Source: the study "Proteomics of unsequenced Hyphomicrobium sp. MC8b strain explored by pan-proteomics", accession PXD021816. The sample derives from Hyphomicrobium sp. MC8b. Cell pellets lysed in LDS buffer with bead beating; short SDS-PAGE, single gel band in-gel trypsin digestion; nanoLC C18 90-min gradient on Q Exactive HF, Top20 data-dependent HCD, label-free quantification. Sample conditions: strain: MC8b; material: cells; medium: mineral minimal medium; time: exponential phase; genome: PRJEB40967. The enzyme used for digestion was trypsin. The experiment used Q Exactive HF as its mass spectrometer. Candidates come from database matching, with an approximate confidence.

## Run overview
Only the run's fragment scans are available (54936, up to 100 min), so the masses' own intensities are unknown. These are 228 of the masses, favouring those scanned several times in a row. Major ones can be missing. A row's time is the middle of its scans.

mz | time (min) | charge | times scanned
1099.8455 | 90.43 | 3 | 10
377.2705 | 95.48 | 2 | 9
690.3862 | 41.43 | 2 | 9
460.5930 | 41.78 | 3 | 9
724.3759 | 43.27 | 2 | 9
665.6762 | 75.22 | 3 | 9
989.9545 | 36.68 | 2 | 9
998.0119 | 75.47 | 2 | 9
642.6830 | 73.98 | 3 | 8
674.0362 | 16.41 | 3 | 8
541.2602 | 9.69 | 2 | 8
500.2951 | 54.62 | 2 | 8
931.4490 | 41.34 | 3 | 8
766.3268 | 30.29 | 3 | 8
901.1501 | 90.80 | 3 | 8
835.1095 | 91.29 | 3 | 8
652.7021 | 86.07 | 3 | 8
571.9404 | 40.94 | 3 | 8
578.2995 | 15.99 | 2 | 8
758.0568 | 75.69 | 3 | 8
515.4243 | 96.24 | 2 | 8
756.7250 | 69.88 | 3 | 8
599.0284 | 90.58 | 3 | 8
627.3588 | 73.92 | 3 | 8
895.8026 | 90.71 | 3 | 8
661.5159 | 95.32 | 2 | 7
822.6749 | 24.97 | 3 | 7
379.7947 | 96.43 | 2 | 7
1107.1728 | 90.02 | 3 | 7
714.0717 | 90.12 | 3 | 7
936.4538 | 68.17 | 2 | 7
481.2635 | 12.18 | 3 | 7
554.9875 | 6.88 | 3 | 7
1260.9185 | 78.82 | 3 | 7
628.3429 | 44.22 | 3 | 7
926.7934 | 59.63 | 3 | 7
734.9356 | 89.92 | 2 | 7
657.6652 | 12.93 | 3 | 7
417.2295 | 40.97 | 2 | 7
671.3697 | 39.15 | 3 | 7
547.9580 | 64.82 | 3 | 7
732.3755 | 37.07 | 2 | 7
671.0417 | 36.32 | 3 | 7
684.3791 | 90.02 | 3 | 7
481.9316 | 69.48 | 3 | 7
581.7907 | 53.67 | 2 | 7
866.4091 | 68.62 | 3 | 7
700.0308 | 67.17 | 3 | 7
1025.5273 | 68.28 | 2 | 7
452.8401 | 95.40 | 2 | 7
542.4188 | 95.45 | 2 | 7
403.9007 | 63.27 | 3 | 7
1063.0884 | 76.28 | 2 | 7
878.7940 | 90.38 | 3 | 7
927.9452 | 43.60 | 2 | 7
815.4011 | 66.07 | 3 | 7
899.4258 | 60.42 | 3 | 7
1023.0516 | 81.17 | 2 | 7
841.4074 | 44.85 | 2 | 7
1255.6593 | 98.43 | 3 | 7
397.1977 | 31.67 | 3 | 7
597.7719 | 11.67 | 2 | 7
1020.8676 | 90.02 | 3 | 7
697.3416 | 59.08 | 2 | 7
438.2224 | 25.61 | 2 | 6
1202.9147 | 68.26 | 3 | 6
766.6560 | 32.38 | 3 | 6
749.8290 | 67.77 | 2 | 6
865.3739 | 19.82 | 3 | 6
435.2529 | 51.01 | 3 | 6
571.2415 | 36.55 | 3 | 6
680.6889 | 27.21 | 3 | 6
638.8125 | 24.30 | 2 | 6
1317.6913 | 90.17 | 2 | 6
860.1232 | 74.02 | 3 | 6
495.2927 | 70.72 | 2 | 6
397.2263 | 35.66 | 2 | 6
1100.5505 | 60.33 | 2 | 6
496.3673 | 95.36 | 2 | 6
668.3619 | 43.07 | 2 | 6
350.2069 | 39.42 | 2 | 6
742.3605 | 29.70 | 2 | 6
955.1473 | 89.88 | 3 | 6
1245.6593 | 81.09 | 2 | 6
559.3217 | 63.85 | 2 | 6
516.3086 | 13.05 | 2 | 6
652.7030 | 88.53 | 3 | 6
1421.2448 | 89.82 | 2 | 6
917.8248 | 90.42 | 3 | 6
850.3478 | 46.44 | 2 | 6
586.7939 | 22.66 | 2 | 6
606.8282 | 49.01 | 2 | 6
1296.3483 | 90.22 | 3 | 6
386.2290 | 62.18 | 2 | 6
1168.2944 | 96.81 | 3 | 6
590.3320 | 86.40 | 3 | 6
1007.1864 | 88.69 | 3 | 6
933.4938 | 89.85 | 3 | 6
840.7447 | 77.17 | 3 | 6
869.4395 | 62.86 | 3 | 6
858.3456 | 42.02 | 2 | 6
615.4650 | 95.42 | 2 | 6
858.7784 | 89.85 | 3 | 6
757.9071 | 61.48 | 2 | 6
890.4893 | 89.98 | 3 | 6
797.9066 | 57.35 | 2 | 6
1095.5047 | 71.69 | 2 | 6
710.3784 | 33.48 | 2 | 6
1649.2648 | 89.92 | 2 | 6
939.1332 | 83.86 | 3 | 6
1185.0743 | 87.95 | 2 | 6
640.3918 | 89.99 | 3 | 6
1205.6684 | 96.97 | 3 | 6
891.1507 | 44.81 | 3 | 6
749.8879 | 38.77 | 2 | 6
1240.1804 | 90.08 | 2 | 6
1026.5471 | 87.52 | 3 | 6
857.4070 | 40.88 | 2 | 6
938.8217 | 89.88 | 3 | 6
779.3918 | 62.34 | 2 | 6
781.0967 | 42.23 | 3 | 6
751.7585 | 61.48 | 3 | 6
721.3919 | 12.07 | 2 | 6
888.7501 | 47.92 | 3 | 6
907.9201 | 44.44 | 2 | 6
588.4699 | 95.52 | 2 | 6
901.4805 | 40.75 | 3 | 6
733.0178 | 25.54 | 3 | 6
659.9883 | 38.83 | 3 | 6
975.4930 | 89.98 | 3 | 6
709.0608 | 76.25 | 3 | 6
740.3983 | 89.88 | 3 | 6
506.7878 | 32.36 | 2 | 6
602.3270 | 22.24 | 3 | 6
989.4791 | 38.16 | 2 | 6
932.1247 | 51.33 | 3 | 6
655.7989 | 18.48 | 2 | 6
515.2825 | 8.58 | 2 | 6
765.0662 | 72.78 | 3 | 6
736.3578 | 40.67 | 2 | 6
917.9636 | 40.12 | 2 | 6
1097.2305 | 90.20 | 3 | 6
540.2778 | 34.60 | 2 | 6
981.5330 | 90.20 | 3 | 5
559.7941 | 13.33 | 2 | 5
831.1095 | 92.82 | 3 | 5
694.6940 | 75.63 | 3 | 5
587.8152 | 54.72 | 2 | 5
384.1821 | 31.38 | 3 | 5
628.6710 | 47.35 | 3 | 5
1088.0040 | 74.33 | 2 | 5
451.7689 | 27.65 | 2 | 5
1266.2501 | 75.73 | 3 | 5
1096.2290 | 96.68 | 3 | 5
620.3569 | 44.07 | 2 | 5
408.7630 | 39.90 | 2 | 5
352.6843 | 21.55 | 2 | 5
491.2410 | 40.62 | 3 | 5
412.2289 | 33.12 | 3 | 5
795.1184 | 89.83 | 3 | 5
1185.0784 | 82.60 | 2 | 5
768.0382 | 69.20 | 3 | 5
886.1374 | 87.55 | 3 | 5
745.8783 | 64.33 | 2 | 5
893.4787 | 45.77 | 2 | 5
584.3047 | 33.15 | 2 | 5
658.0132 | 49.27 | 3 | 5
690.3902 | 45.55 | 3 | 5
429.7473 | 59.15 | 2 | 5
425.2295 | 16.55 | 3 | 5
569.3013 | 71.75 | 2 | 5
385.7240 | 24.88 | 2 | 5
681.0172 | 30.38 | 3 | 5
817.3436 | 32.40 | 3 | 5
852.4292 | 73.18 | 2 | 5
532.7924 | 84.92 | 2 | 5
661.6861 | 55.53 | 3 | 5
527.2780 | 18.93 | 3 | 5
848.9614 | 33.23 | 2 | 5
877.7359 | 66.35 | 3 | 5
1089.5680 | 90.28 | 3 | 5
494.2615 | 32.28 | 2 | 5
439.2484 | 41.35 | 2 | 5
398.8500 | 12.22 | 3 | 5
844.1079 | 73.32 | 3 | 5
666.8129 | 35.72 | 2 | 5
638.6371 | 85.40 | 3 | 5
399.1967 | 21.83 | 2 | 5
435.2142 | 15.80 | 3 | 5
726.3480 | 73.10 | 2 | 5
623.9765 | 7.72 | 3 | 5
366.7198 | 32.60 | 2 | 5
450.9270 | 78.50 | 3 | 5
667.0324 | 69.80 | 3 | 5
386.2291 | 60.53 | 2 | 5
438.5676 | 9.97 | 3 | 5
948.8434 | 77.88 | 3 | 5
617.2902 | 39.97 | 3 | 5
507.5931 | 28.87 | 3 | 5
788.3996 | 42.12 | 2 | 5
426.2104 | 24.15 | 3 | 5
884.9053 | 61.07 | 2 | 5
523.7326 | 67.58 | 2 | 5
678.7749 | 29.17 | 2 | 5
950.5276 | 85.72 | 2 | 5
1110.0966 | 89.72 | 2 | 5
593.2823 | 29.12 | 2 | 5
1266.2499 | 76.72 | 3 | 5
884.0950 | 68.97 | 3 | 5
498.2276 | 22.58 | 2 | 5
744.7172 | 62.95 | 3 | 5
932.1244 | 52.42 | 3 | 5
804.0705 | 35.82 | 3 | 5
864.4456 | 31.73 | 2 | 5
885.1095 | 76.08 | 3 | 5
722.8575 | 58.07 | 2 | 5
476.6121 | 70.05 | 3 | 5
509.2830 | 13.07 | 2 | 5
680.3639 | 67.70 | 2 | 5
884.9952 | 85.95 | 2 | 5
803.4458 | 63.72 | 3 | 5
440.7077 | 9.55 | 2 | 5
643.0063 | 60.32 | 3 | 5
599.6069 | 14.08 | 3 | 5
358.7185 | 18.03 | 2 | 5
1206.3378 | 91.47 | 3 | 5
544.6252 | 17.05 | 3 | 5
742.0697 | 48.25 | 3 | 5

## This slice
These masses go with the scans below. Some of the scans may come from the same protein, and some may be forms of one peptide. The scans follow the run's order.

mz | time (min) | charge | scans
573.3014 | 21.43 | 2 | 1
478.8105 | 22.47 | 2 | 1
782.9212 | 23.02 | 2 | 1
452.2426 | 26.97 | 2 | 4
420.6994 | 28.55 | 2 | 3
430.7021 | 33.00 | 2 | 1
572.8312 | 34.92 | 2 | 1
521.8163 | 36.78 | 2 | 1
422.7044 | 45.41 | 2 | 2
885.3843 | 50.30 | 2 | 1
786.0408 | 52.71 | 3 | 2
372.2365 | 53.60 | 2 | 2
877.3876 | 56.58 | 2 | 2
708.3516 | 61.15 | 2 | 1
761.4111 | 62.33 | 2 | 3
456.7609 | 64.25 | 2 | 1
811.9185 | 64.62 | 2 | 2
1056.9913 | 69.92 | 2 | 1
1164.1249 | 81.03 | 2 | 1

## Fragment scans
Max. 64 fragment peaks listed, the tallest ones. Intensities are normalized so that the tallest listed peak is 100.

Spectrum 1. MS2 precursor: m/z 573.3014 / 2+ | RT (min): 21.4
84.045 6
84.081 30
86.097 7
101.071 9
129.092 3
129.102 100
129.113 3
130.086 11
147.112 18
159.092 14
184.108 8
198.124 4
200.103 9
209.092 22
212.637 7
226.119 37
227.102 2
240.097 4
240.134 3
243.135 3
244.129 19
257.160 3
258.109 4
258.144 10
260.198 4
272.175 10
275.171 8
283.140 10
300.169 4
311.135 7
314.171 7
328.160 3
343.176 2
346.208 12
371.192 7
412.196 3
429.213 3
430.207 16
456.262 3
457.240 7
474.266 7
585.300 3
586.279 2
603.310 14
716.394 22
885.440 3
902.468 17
ID: DKWIEQAQK (very strong, 99%)
Source protein: NADH dehydrogenase subunit E (SAMN04488557_2063, A0A1I7NGG6, Hyphomicrobium facile)
Labelled peaks:
84.05 immonium E-H2O
84.08 immonium K-NH3
86.10 immonium L/I
101.07 immonium Q
129.10 y1-H2O
130.09 y1-NH3
147.11 y1
159.09 immonium W
200.10 int QA
226.12 b2-H2O
227.10 b2-NH3
240.10 int EQ-H2O
243.14 int IE
244.13 b2
257.16 y2-H2O
258.11 int EQ
258.14 y2-NH3
272.18 int WI-CO
275.17 y2
300.17 int WI
328.16 b5-NH3++
346.21 y3
371.19 int IEQ
412.20 b3-H2O
429.21 int WIE
430.21 b3
457.24 y4-NH3
474.27 y4
585.30 y5-H2O
586.28 y5-NH3
603.31 y5
716.39 y6
885.44 y7-NH3
902.47 y7

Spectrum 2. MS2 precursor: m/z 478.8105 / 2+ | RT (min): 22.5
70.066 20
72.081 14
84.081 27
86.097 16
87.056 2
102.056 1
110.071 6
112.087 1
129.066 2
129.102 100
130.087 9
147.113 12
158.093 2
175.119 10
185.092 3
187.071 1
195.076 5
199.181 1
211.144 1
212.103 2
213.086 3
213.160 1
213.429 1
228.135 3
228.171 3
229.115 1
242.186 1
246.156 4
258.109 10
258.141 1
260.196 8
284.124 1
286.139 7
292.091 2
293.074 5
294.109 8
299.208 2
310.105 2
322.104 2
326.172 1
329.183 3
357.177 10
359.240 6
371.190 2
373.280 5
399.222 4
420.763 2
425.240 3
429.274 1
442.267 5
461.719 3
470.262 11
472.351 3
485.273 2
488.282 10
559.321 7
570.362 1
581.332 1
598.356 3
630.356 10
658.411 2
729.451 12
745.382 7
ID: INTLAALIK (moderate, 80%)
Source protein: AraC-type DNA-binding protein (SAMN04488557_2680, A0A1I7NQ33, Hyphomicrobium facile), if the peptide is right
Labelled peaks:
84.08 immonium K-NH3
86.10 immonium L/I
87.06 immonium N
129.10 y1-H2O
130.09 y1-NH3
147.11 y1
228.14 b2
242.19 y2-H2O
260.20 y2
329.18 b3
373.28 y3
425.24 b4-NH3
442.27 b4
Another precursor seems to contribute: NPDAAELAR, charge 2, m/z 478.74; its peaks: y1 175.12, b2 212.10, y2 246.16, y3 359.24, y4 488.28, y5 559.32, y6 630.36, y7 745.38

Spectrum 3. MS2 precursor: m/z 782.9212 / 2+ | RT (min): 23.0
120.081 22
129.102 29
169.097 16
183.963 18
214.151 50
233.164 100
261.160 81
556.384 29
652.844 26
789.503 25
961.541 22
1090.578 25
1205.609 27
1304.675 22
ID: IFVDEGDTVKRGTK (strong, 90%)
Labelled peaks:
120.08 immonium F
129.10 y1-H2O
233.16 a2
261.16 b2
652.84 y12++
961.54 y9
1090.58 y10
1205.61 y11
1304.68 y12

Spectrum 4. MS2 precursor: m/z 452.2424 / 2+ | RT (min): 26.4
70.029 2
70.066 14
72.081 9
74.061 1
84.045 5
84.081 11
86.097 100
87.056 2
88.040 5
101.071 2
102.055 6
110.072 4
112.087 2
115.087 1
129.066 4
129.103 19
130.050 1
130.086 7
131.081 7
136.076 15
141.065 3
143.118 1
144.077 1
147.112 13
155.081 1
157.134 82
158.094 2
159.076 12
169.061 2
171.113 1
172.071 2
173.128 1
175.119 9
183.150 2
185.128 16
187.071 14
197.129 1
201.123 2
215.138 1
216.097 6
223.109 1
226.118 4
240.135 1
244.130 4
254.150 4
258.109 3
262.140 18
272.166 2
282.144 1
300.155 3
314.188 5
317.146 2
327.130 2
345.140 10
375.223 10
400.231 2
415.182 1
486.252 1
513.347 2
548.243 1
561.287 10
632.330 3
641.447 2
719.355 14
ID: ALSAGELDK (very strong, 99%)
Source protein: NADH dehydrogenase subunit E (SAMN04488557_2063, A0A1I7NGG6, Hyphomicrobium facile)
Labelled peaks:
84.05 immonium E-H2O
84.08 immonium K-NH3
86.10 immonium L/I
88.04 immonium D
101.07 int AG-CO
102.06 immonium E
129.07 int AG
129.10 y1-H2O
130.09 y1-NH3
131.08 int SA-CO
141.07 int SA-H2O
147.11 y1
157.13 a2
159.08 int SA
169.06 int GE-H2O
173.13 int LS-CO
185.13 b2
187.07 int GE
201.12 int LS
216.10 int SAG
244.13 y2-H2O
254.15 b3-H2O
258.11 int AGE
262.14 y2
282.14 int GEL-H2O
300.16 int GEL
345.14 int SAGE
375.22 y3
415.18 int GELD
486.25 y4-H2O
561.29 y5
632.33 y6
719.36 y7

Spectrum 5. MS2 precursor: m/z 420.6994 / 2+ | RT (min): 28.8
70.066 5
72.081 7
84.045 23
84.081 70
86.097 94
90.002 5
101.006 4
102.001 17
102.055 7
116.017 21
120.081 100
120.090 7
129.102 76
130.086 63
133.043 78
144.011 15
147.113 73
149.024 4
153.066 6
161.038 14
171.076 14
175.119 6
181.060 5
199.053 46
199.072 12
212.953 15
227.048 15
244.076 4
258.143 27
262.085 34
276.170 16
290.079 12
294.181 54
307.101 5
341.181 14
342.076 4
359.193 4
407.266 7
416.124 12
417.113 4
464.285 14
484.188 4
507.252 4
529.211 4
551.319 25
ID: C(cam)ESGLFK (very strong, 99%)
Source protein: Methylene-tetrahydromethanopterin dehydrogenase (SAMN04488557_3875, A0A1I7NW95, Hyphomicrobium facile)
Labelled peaks:
84.05 immonium E-H2O
84.08 immonium K-NH3
86.10 immonium L/I
102.06 immonium E
120.08 immonium F
129.10 y1-H2O
130.09 y1-NH3
133.04 a1
147.11 y1
258.14 int SGL
262.09 a2
276.17 y2-H2O
290.08 b2
294.18 y2
407.27 y3
416.12 b4-H2O
464.29 y4
529.21 b5-H2O
551.32 y5

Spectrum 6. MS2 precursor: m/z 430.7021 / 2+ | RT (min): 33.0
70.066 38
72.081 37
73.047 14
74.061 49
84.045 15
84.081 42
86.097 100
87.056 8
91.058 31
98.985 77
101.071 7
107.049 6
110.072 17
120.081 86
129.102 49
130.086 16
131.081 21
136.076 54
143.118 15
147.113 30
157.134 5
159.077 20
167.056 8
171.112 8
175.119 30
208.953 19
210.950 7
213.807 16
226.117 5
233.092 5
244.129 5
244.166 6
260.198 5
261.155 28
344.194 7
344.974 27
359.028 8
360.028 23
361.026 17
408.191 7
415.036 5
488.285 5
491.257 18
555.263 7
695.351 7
ID: TGFFM(ox)GGK (very strong, 99%)
Source protein: Methylene-tetrahydromethanopterin dehydrogenase (SAMN04488557_3875, A0A1I7NW95, Hyphomicrobium facile)
Labelled peaks:
74.06 a1
84.08 immonium K-NH3
120.08 immonium F
129.10 y1-H2O
130.09 y1-NH3
131.08 a2
147.11 y1
159.08 b2
244.13 y3-NH3
261.16 y3
344.19 y4-CH4SO
408.19 y4
491.26 y5-CH4SO
555.26 y5
695.35 y7-CH4SO

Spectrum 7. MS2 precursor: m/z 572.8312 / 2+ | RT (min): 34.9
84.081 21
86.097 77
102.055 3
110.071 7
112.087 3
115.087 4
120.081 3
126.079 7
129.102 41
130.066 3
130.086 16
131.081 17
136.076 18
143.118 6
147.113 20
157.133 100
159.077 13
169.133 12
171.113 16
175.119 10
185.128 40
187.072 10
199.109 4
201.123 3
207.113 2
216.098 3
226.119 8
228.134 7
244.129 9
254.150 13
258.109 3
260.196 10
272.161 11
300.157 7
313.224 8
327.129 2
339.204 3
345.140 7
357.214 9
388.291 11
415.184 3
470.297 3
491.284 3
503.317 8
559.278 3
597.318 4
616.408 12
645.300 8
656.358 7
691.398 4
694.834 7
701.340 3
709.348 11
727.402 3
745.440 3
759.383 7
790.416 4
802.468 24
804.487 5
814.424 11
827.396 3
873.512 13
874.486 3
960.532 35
Against scan 4, the neutral mass is about 241.18 Da heavier. The peaks in common include scan 4's b2 and y1. Moved by the same mass: scan 4's y2 to 503.32 (y4 here), y3 to 616.41 (y5 here), y5 to 802.47 (y7 here), y6 to 873.51 (y8 here), y7 to 960.53 (y9 here).
ID: ALSAGELDKIK (very strong, 99%)
Source protein: NADH dehydrogenase subunit E (SAMN04488557_2063, A0A1I7NGG6, Hyphomicrobium facile)
Labelled peaks:
84.08 immonium K-NH3
86.10 immonium L/I
102.06 immonium E
129.10 y1-H2O
130.09 y1-NH3
131.08 int SA-CO
147.11 y1
157.13 a2
159.08 int SA
185.13 b2
187.07 int GE
201.12 int LS
216.10 int SAG
244.13 int DK
254.15 b3-H2O
258.11 int AGE
260.20 y2
272.16 b3
300.16 int GEL
345.14 int SAGE
357.21 int LDK
388.29 y3
415.18 int GELD
470.30 int LDKI
503.32 y4
616.41 y5
745.44 y6
802.47 y7
873.51 y8
960.53 y9

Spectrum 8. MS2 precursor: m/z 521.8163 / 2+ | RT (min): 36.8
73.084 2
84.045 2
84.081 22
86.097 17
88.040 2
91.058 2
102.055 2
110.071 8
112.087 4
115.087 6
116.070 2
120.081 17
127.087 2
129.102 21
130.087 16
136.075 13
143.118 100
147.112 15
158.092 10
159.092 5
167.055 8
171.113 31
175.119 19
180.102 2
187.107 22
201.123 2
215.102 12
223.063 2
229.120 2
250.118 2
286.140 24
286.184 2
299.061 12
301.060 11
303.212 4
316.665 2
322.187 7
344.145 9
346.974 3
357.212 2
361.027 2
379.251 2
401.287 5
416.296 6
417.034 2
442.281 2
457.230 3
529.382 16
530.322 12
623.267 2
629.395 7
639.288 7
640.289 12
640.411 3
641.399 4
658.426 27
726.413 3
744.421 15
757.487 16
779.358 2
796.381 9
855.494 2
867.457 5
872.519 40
ID: AVDVELLRK (very strong, 99%)
Source protein: a variant or close relative of Probable periplasmic serine endoprotease DegP-like (SAMN04488557_2653, A0A1I7NPR8, Hyphomicrobium facile)
Labelled peaks:
84.05 immonium E-H2O
84.08 immonium K-NH3
86.10 immonium L/I
88.04 immonium D
102.06 immonium E
112.09 immonium R-NH3
129.10 y1-H2O
130.09 y1-NH3
143.12 a2
147.11 y1
171.11 b2
187.11 int VD-CO
201.12 int VE-CO
215.10 int VD
229.12 int VE
286.14 b3
286.18 y2-NH3
303.21 y2
344.15 int DVE
379.25 y6++
416.30 y3
457.23 int DVEL
529.38 y4
640.41 y5-H2O
641.40 y5-NH3
658.43 y5
757.49 y6
855.49 y7-NH3
872.52 y7

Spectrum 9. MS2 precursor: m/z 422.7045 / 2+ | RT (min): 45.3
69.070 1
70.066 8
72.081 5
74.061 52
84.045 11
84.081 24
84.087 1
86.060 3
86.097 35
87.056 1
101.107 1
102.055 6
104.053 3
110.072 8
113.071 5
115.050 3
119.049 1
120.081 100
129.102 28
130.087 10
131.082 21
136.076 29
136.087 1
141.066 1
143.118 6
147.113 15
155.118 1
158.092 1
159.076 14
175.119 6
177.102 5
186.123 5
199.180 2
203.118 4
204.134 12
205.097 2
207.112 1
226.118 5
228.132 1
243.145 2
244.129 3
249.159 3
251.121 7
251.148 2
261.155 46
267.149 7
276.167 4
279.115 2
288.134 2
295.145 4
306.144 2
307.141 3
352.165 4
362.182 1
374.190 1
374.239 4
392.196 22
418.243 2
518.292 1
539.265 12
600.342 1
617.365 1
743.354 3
Against scan 6, this peptide measures about 16.00 Da lighter. Recurring here: that scan's b2, y1 and y3. Shifted by that mass: scan 6's y4 to 392.20, y5 to 539.27.
ID: TGFFMGGK (very strong, 99%)
Source protein: Methylene-tetrahydromethanopterin dehydrogenase (SAMN04488557_3875, A0A1I7NW95, Hyphomicrobium facile)
Labelled peaks:
74.06 a1
84.08 immonium K-NH3
87.06 int GG-CO
101.11 immonium K
104.05 immonium M
115.05 int GG
120.08 immonium F
129.10 y1-H2O
130.09 y1-NH3
131.08 a2
141.07 b2-H2O
147.11 y1
159.08 b2
177.10 int GF-CO
186.12 y2-H2O
204.13 y2
205.10 int GF
243.15 y3-H2O
244.13 y3-NH3
251.12 int FM-CO
261.16 y3
267.15 int FF-CO
279.12 int FM
288.13 b3-H2O
295.15 int FF
306.14 b3
352.17 int GFF
392.20 y4
539.27 y5
743.35 y7

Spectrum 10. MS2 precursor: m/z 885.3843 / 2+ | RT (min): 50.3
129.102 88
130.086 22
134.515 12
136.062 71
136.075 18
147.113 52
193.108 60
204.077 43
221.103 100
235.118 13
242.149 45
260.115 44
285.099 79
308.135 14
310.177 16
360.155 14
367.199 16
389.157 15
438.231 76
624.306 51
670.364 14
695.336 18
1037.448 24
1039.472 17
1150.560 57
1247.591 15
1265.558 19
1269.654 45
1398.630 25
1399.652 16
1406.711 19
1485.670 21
ID: HM(ox)SPFDVNMAADAGYK (very strong, 99%)
Source protein: Methylene-tetrahydromethanopterin dehydrogenase (SAMN04488557_3875, A0A1I7NW95, Hyphomicrobium facile)
Labelled peaks:
129.10 y1-H2O
130.09 y1-NH3
136.08 immonium Y
147.11 y1
221.10 b2-CH4SO
285.10 b2
308.14 b3-CH4SO
310.18 y2
360.16 int PFD
367.20 y3
438.23 y4
624.31 y6
695.34 y7
1039.47 y10
1398.63 y13
1485.67 y14

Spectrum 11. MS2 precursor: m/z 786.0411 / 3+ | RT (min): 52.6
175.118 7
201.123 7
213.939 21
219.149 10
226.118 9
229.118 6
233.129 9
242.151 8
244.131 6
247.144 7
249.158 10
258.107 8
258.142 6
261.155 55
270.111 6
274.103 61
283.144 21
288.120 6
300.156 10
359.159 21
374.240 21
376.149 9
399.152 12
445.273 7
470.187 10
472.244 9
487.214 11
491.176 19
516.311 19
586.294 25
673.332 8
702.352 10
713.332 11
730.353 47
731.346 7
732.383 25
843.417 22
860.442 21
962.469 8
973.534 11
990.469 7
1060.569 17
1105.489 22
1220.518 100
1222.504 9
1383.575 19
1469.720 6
ID: SRDINSGPYDDYLQTDAAINK (very strong, 99%)
Source protein: Probable periplasmic serine endoprotease DegP-like (SAMN04488557_2653, A0A1I7NPR8, Hyphomicrobium facile)
Labelled peaks:
201.12 int DI-CO
229.12 int DI
242.15 int LQ
244.13 y2-NH3
258.11 int DAA
261.16 y2
270.11 int TDA-H2O
288.12 int TDA
374.24 y3
376.15 int PYD
445.27 y4
472.24 b4
487.21 b9-NH3++
491.18 int PYDD
516.31 y5
586.29 b5
673.33 b6
702.35 a7
713.33 b7-NH3
730.35 b7
732.38 y7
843.42 y8-NH3
860.44 y8
962.47 a9
973.53 y9
990.47 b9
1105.49 b10
1220.52 b11
1383.58 b12

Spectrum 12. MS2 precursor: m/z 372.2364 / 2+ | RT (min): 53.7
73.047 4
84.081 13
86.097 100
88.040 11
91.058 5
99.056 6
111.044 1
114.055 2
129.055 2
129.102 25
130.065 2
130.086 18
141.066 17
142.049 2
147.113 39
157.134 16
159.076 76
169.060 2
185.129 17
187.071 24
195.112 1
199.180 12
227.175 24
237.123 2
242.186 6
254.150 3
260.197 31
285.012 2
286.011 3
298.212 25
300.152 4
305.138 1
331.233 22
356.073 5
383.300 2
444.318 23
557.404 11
ID: ADLALLK (weak, 60%)
Source protein: Probable periplasmic serine endoprotease DegP-like (SAMN04488557_2653, A0A1I7NPR8, Hyphomicrobium facile), if the peptide is right
Labelled peaks:
84.08 immonium K-NH3
86.10 immonium L/I
88.04 immonium D
129.10 y1-H2O
130.09 y1-NH3
147.11 y1
157.13 int LA-CO
159.08 a2
169.06 b2-H2O
185.13 int LA
187.07 b2
199.18 int LL-CO
227.18 int LL
242.19 y2-H2O
260.20 y2
298.21 int LAL
300.15 b3
444.32 y4
557.40 y5

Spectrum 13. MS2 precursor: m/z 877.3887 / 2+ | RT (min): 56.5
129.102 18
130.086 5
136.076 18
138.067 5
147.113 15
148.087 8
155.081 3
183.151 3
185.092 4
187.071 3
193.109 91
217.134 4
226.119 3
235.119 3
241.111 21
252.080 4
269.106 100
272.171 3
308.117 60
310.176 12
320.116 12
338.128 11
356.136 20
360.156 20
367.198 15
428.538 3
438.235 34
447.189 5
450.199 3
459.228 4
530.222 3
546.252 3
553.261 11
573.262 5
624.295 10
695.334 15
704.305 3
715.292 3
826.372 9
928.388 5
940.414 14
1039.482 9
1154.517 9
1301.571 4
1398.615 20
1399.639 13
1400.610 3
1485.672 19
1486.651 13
Relative to scan 10, this peptide measures about 15.99 Da lighter. Shared peaks include scan 10's y2, y3, y4, y6, y7, y10, y13 and y14. Moved by the same mass: that scan's b2 to 269.11.
ID: HMSPFDVNMAADAGYK (very strong, 99%)
Source protein: Methylene-tetrahydromethanopterin dehydrogenase (SAMN04488557_3875, A0A1I7NW95, Hyphomicrobium facile)
Labelled peaks:
129.10 y1-H2O
130.09 y1-NH3
136.08 immonium Y
147.11 y1
185.09 int SP
187.07 int AD
241.11 a2
269.11 b2
310.18 y2
338.13 b3-H2O
356.14 b3
360.16 int PFD
367.20 y3
438.24 y4
447.19 int SPFD
530.22 b9++
553.26 y5
573.26 int PFDVN
624.30 y6
695.33 y7
704.31 int PFDVNM
715.29 b6
826.37 y8
928.39 b8
940.41 y9
1039.48 y10
1154.52 y11
1301.57 y12
1398.62 y13
1485.67 y14

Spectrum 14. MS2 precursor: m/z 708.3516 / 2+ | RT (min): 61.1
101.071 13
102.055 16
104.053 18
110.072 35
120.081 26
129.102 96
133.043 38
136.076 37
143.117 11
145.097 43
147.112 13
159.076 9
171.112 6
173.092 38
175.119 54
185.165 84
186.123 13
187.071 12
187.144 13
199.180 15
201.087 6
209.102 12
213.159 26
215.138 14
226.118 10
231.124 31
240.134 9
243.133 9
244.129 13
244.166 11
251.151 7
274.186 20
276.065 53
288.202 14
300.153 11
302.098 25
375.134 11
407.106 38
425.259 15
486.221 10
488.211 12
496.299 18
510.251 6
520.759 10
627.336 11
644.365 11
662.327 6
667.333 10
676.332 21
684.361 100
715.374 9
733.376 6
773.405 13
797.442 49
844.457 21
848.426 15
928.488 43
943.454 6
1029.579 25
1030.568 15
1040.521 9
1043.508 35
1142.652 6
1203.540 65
ID: LVC(cam)DMLGMAHIR (very strong, 99%)
Source protein: NADH dehydrogenase subunit E (SAMN04488557_2063, A0A1I7NGG6, Hyphomicrobium facile)
Labelled peaks:
104.05 immonium M
110.07 immonium H
133.04 immonium C(cam)
143.12 int LG-CO
171.11 int LG
175.12 y1
185.17 a2
209.10 int AH
213.16 b2
251.15 int HI
276.07 int C(cam)D
288.20 y2
375.13 int VC(cam)D
407.11 int C(cam)DM
425.26 y3
488.21 b4
496.30 y4
627.34 y5
667.33 y6-NH3
684.36 y6
797.44 y7
928.49 y8
1043.51 y9
1203.54 y10

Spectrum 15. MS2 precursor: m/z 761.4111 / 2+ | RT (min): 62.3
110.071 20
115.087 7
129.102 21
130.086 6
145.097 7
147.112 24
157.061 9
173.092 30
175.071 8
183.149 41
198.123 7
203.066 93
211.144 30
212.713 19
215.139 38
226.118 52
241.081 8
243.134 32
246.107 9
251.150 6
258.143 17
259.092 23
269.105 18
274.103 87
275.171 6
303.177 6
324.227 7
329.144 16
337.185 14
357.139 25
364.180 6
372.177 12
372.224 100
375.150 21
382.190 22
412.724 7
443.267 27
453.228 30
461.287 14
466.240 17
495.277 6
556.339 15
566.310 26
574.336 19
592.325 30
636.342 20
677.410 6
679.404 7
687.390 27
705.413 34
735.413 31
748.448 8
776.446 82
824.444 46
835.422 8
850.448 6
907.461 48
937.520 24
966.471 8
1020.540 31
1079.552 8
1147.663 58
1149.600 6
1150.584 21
ID: SDATPILHMLAPQK (very strong, 99%)
Source protein: Methylene-tetrahydromethanopterin dehydrogenase (SAMN04488557_3875, A0A1I7NW95, Hyphomicrobium facile)
Labelled peaks:
110.07 immonium H
129.10 y1-H2O
130.09 y1-NH3
145.10 int AT-CO
147.11 y1
173.09 int AT
175.07 a2
183.15 int PI-CO
198.12 int PQ-CO
203.07 b2
211.14 int PI
226.12 int PQ
246.11 a3
251.15 int LH
258.14 y2-NH3
269.11 int HM
274.10 b3
275.17 y2
324.23 int PIL
357.14 b4-H2O
372.22 y3
375.15 b4
382.19 int LHM
412.72 y7++
453.23 int HMLA
461.29 int PILH
495.28 int ILHM
556.34 y5
574.34 y10++
592.33 int PILHM
687.39 y6
705.41 int PILHML
824.44 y7
835.42 b8
937.52 y8
966.47 b9
1079.55 b10
1147.66 y10
1150.58 b11
Another precursor seems to contribute: IEEELGDVAVYAGR, charge 2, m/z 760.88; its peaks: b2 243.13, y3 303.18, b3 372.18, y4 466.24, y6 636.34, y7 735.41, y9 907.46, y10 1020.54

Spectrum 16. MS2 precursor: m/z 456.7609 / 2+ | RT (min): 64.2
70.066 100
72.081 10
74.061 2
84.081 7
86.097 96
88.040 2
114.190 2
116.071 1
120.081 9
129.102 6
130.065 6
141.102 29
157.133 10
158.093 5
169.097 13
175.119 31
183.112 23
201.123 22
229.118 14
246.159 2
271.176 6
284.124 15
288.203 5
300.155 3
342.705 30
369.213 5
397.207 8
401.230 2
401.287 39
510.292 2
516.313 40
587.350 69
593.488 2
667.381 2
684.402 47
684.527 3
ID: EVPDALLR (weak, 50%) / LDPVEALR (very weak, 15%) / EVPADLLR (very weak, 15%)
Source protein: Putative NADH dehydrogenase/NAD(P)H nitroreductase SAMN04488557_3464 (SAMN04488557_3464, A0A1I7NTS1, Hyphomicrobium facile), if the peptide is right
Labelled peaks (best match):
70.07 immonium P
72.08 immonium V
86.10 immonium L/I
88.04 immonium D
158.09 y1-NH3
175.12 y1
201.12 a2
229.12 b2
271.18 y2-NH3
284.12 int PDA
288.20 y2
300.16 int DAL
342.71 y6++
397.21 int PDAL
401.29 y3
510.29 int PDALL
587.35 y5
667.38 y6-NH3
684.40 y6

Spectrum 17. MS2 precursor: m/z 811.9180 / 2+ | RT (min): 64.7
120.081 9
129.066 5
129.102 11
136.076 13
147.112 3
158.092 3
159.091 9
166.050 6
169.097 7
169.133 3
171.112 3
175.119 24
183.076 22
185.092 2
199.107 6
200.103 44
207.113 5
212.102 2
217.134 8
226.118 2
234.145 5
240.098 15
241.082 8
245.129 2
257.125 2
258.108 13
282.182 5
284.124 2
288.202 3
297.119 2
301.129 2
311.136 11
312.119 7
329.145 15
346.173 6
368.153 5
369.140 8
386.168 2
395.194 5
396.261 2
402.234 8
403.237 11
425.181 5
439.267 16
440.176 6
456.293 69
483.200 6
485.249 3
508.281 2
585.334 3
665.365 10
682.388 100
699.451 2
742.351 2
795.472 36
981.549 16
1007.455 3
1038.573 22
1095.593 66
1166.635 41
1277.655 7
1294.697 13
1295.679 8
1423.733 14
ID: AQEQAGGWLPEPAIR (very strong, 99%)
Source protein: NADH dehydrogenase subunit E (SAMN04488557_2063, A0A1I7NGG6, Hyphomicrobium facile)
Labelled peaks:
129.07 int AG
158.09 y1-NH3
159.09 immonium W
169.10 int PA
175.12 y1
183.08 b2-NH3
200.10 b2
240.10 int QE-H2O
257.13 int QAG
258.11 int QE
282.18 int PAI
288.20 y2
301.13 int GGW
311.14 b3-H2O
312.12 b3-NH3
329.15 b3
386.17 int QEQ
395.19 int PEPA
439.27 y4-NH3
440.18 b4-NH3
456.29 y4
585.33 y5
665.37 y6-NH3
682.39 y6
795.47 y7
981.55 y8
1038.57 y9
1095.59 y10
1166.64 y11
1277.66 y12-NH3
1294.70 y12
1423.73 y13

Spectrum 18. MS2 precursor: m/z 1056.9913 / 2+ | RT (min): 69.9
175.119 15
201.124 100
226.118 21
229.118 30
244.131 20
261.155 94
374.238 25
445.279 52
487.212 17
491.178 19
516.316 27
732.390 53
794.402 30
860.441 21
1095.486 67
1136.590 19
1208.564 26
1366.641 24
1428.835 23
Relative to scan 11, the neutral mass is about 243.13 Da lighter. The peaks in common include that scan's y2, y3, y4, y5, y7 and y8. Shifted by that mass: that scan's b4 to 229.12 (b2 here), b7 to 487.21 (b5 here).
ID: DINSGPYDDYLQTDAAINK (very strong, 99%)
Source protein: Probable periplasmic serine endoprotease DegP-like (SAMN04488557_2653, A0A1I7NPR8, Hyphomicrobium facile)
Labelled peaks:
201.12 a2
229.12 b2
244.13 y2-NH3
261.16 y2
374.24 y3
445.28 y4
487.21 b5
491.18 int PYDD
516.32 y5
732.39 y7
860.44 y8
1136.59 y10
1366.64 y12

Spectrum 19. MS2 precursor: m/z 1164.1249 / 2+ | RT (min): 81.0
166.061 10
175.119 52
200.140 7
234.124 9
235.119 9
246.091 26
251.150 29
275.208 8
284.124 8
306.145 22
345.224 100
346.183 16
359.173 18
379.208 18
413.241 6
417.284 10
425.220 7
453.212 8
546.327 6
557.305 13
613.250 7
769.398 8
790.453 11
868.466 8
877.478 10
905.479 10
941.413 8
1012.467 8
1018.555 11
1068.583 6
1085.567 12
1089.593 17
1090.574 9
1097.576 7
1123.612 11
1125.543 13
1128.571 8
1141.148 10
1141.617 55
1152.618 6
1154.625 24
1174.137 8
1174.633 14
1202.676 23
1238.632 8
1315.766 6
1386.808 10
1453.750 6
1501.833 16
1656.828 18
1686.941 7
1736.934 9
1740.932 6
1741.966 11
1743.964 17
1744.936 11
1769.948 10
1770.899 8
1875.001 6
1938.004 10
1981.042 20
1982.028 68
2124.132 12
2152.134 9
ID: no peptide assigned

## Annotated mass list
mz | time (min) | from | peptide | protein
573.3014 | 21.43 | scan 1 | DKWIEQAQK | NADH dehydrogenase subunit E (A0A1I7NGG6)
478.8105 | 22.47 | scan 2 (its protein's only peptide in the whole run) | INTLAALIK (uncertain) | AraC-type DNA-binding protein (A0A1I7NQ33), if the peptide is right (rests on one peptide)
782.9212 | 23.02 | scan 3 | IFVDEGDTVKRGTK | -
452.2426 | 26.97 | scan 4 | ALSAGELDK | NADH dehydrogenase subunit E (A0A1I7NGG6)
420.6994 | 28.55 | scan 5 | C(cam)ESGLFK | Methylene-tetrahydromethanopterin dehydrogenase (A0A1I7NW95)
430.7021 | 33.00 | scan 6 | TGFFM(ox)GGK | Methylene-tetrahydromethanopterin dehydrogenase (A0A1I7NW95)
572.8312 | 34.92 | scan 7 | ALSAGELDKIK | NADH dehydrogenase subunit E (A0A1I7NGG6)
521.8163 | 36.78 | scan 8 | AVDVELLRK | a variant or close relative of Probable periplasmic serine endoprotease DegP-like (A0A1I7NPR8)
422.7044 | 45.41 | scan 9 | TGFFMGGK | Methylene-tetrahydromethanopterin dehydrogenase (A0A1I7NW95)
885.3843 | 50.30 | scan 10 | HM(ox)SPFDVNMAADAGYK | Methylene-tetrahydromethanopterin dehydrogenase (A0A1I7NW95)
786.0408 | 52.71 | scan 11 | SRDINSGPYDDYLQTDAAINK | Probable periplasmic serine endoprotease DegP-like (A0A1I7NPR8)
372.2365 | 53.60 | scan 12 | ADLALLK (uncertain) | Probable periplasmic serine endoprotease DegP-like (A0A1I7NPR8), if the peptide is right
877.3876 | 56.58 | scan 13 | HMSPFDVNMAADAGYK | Methylene-tetrahydromethanopterin dehydrogenase (A0A1I7NW95)
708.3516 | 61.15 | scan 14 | LVC(cam)DMLGMAHIR | NADH dehydrogenase subunit E (A0A1I7NGG6)
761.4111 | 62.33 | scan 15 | SDATPILHMLAPQK | Methylene-tetrahydromethanopterin dehydrogenase (A0A1I7NW95)
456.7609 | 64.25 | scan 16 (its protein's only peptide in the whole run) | EVPDALLR (uncertain) | Putative NADH dehydrogenase/NAD(P)H nitroreductase SAMN04488557_3464 (A0A1I7NTS1), if the peptide is right (rests on one peptide)
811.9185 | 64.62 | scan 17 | AQEQAGGWLPEPAIR | NADH dehydrogenase subunit E (A0A1I7NGG6)
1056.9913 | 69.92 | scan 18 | DINSGPYDDYLQTDAAINK | Probable periplasmic serine endoprotease DegP-like (A0A1I7NPR8)
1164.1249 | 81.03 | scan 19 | not assigned | -

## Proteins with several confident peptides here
- Scans 1, 4, 7, 14 and 17: 5 peptides of NADH dehydrogenase subunit E (SAMN04488557_2063, A0A1I7NGG6, Hyphomicrobium facile). These scans cover residues 47-73, 269-279 and 363-371 of its 388 residues.
- Scans 5, 6, 9, 10, 13 and 15: 4 peptides of Methylene-tetrahydromethanopterin dehydrogenase (SAMN04488557_3875, A0A1I7NW95, Hyphomicrobium facile). These scans cover residues 2-31, 63-70 and 268-274 of its 301 residues.
- Scans 8, 11 and 18: 3 peptides of Probable periplasmic serine endoprotease DegP-like (SAMN04488557_2653, A0A1I7NPR8, Hyphomicrobium facile) or of its close relatives. Scan 12 may belong here too.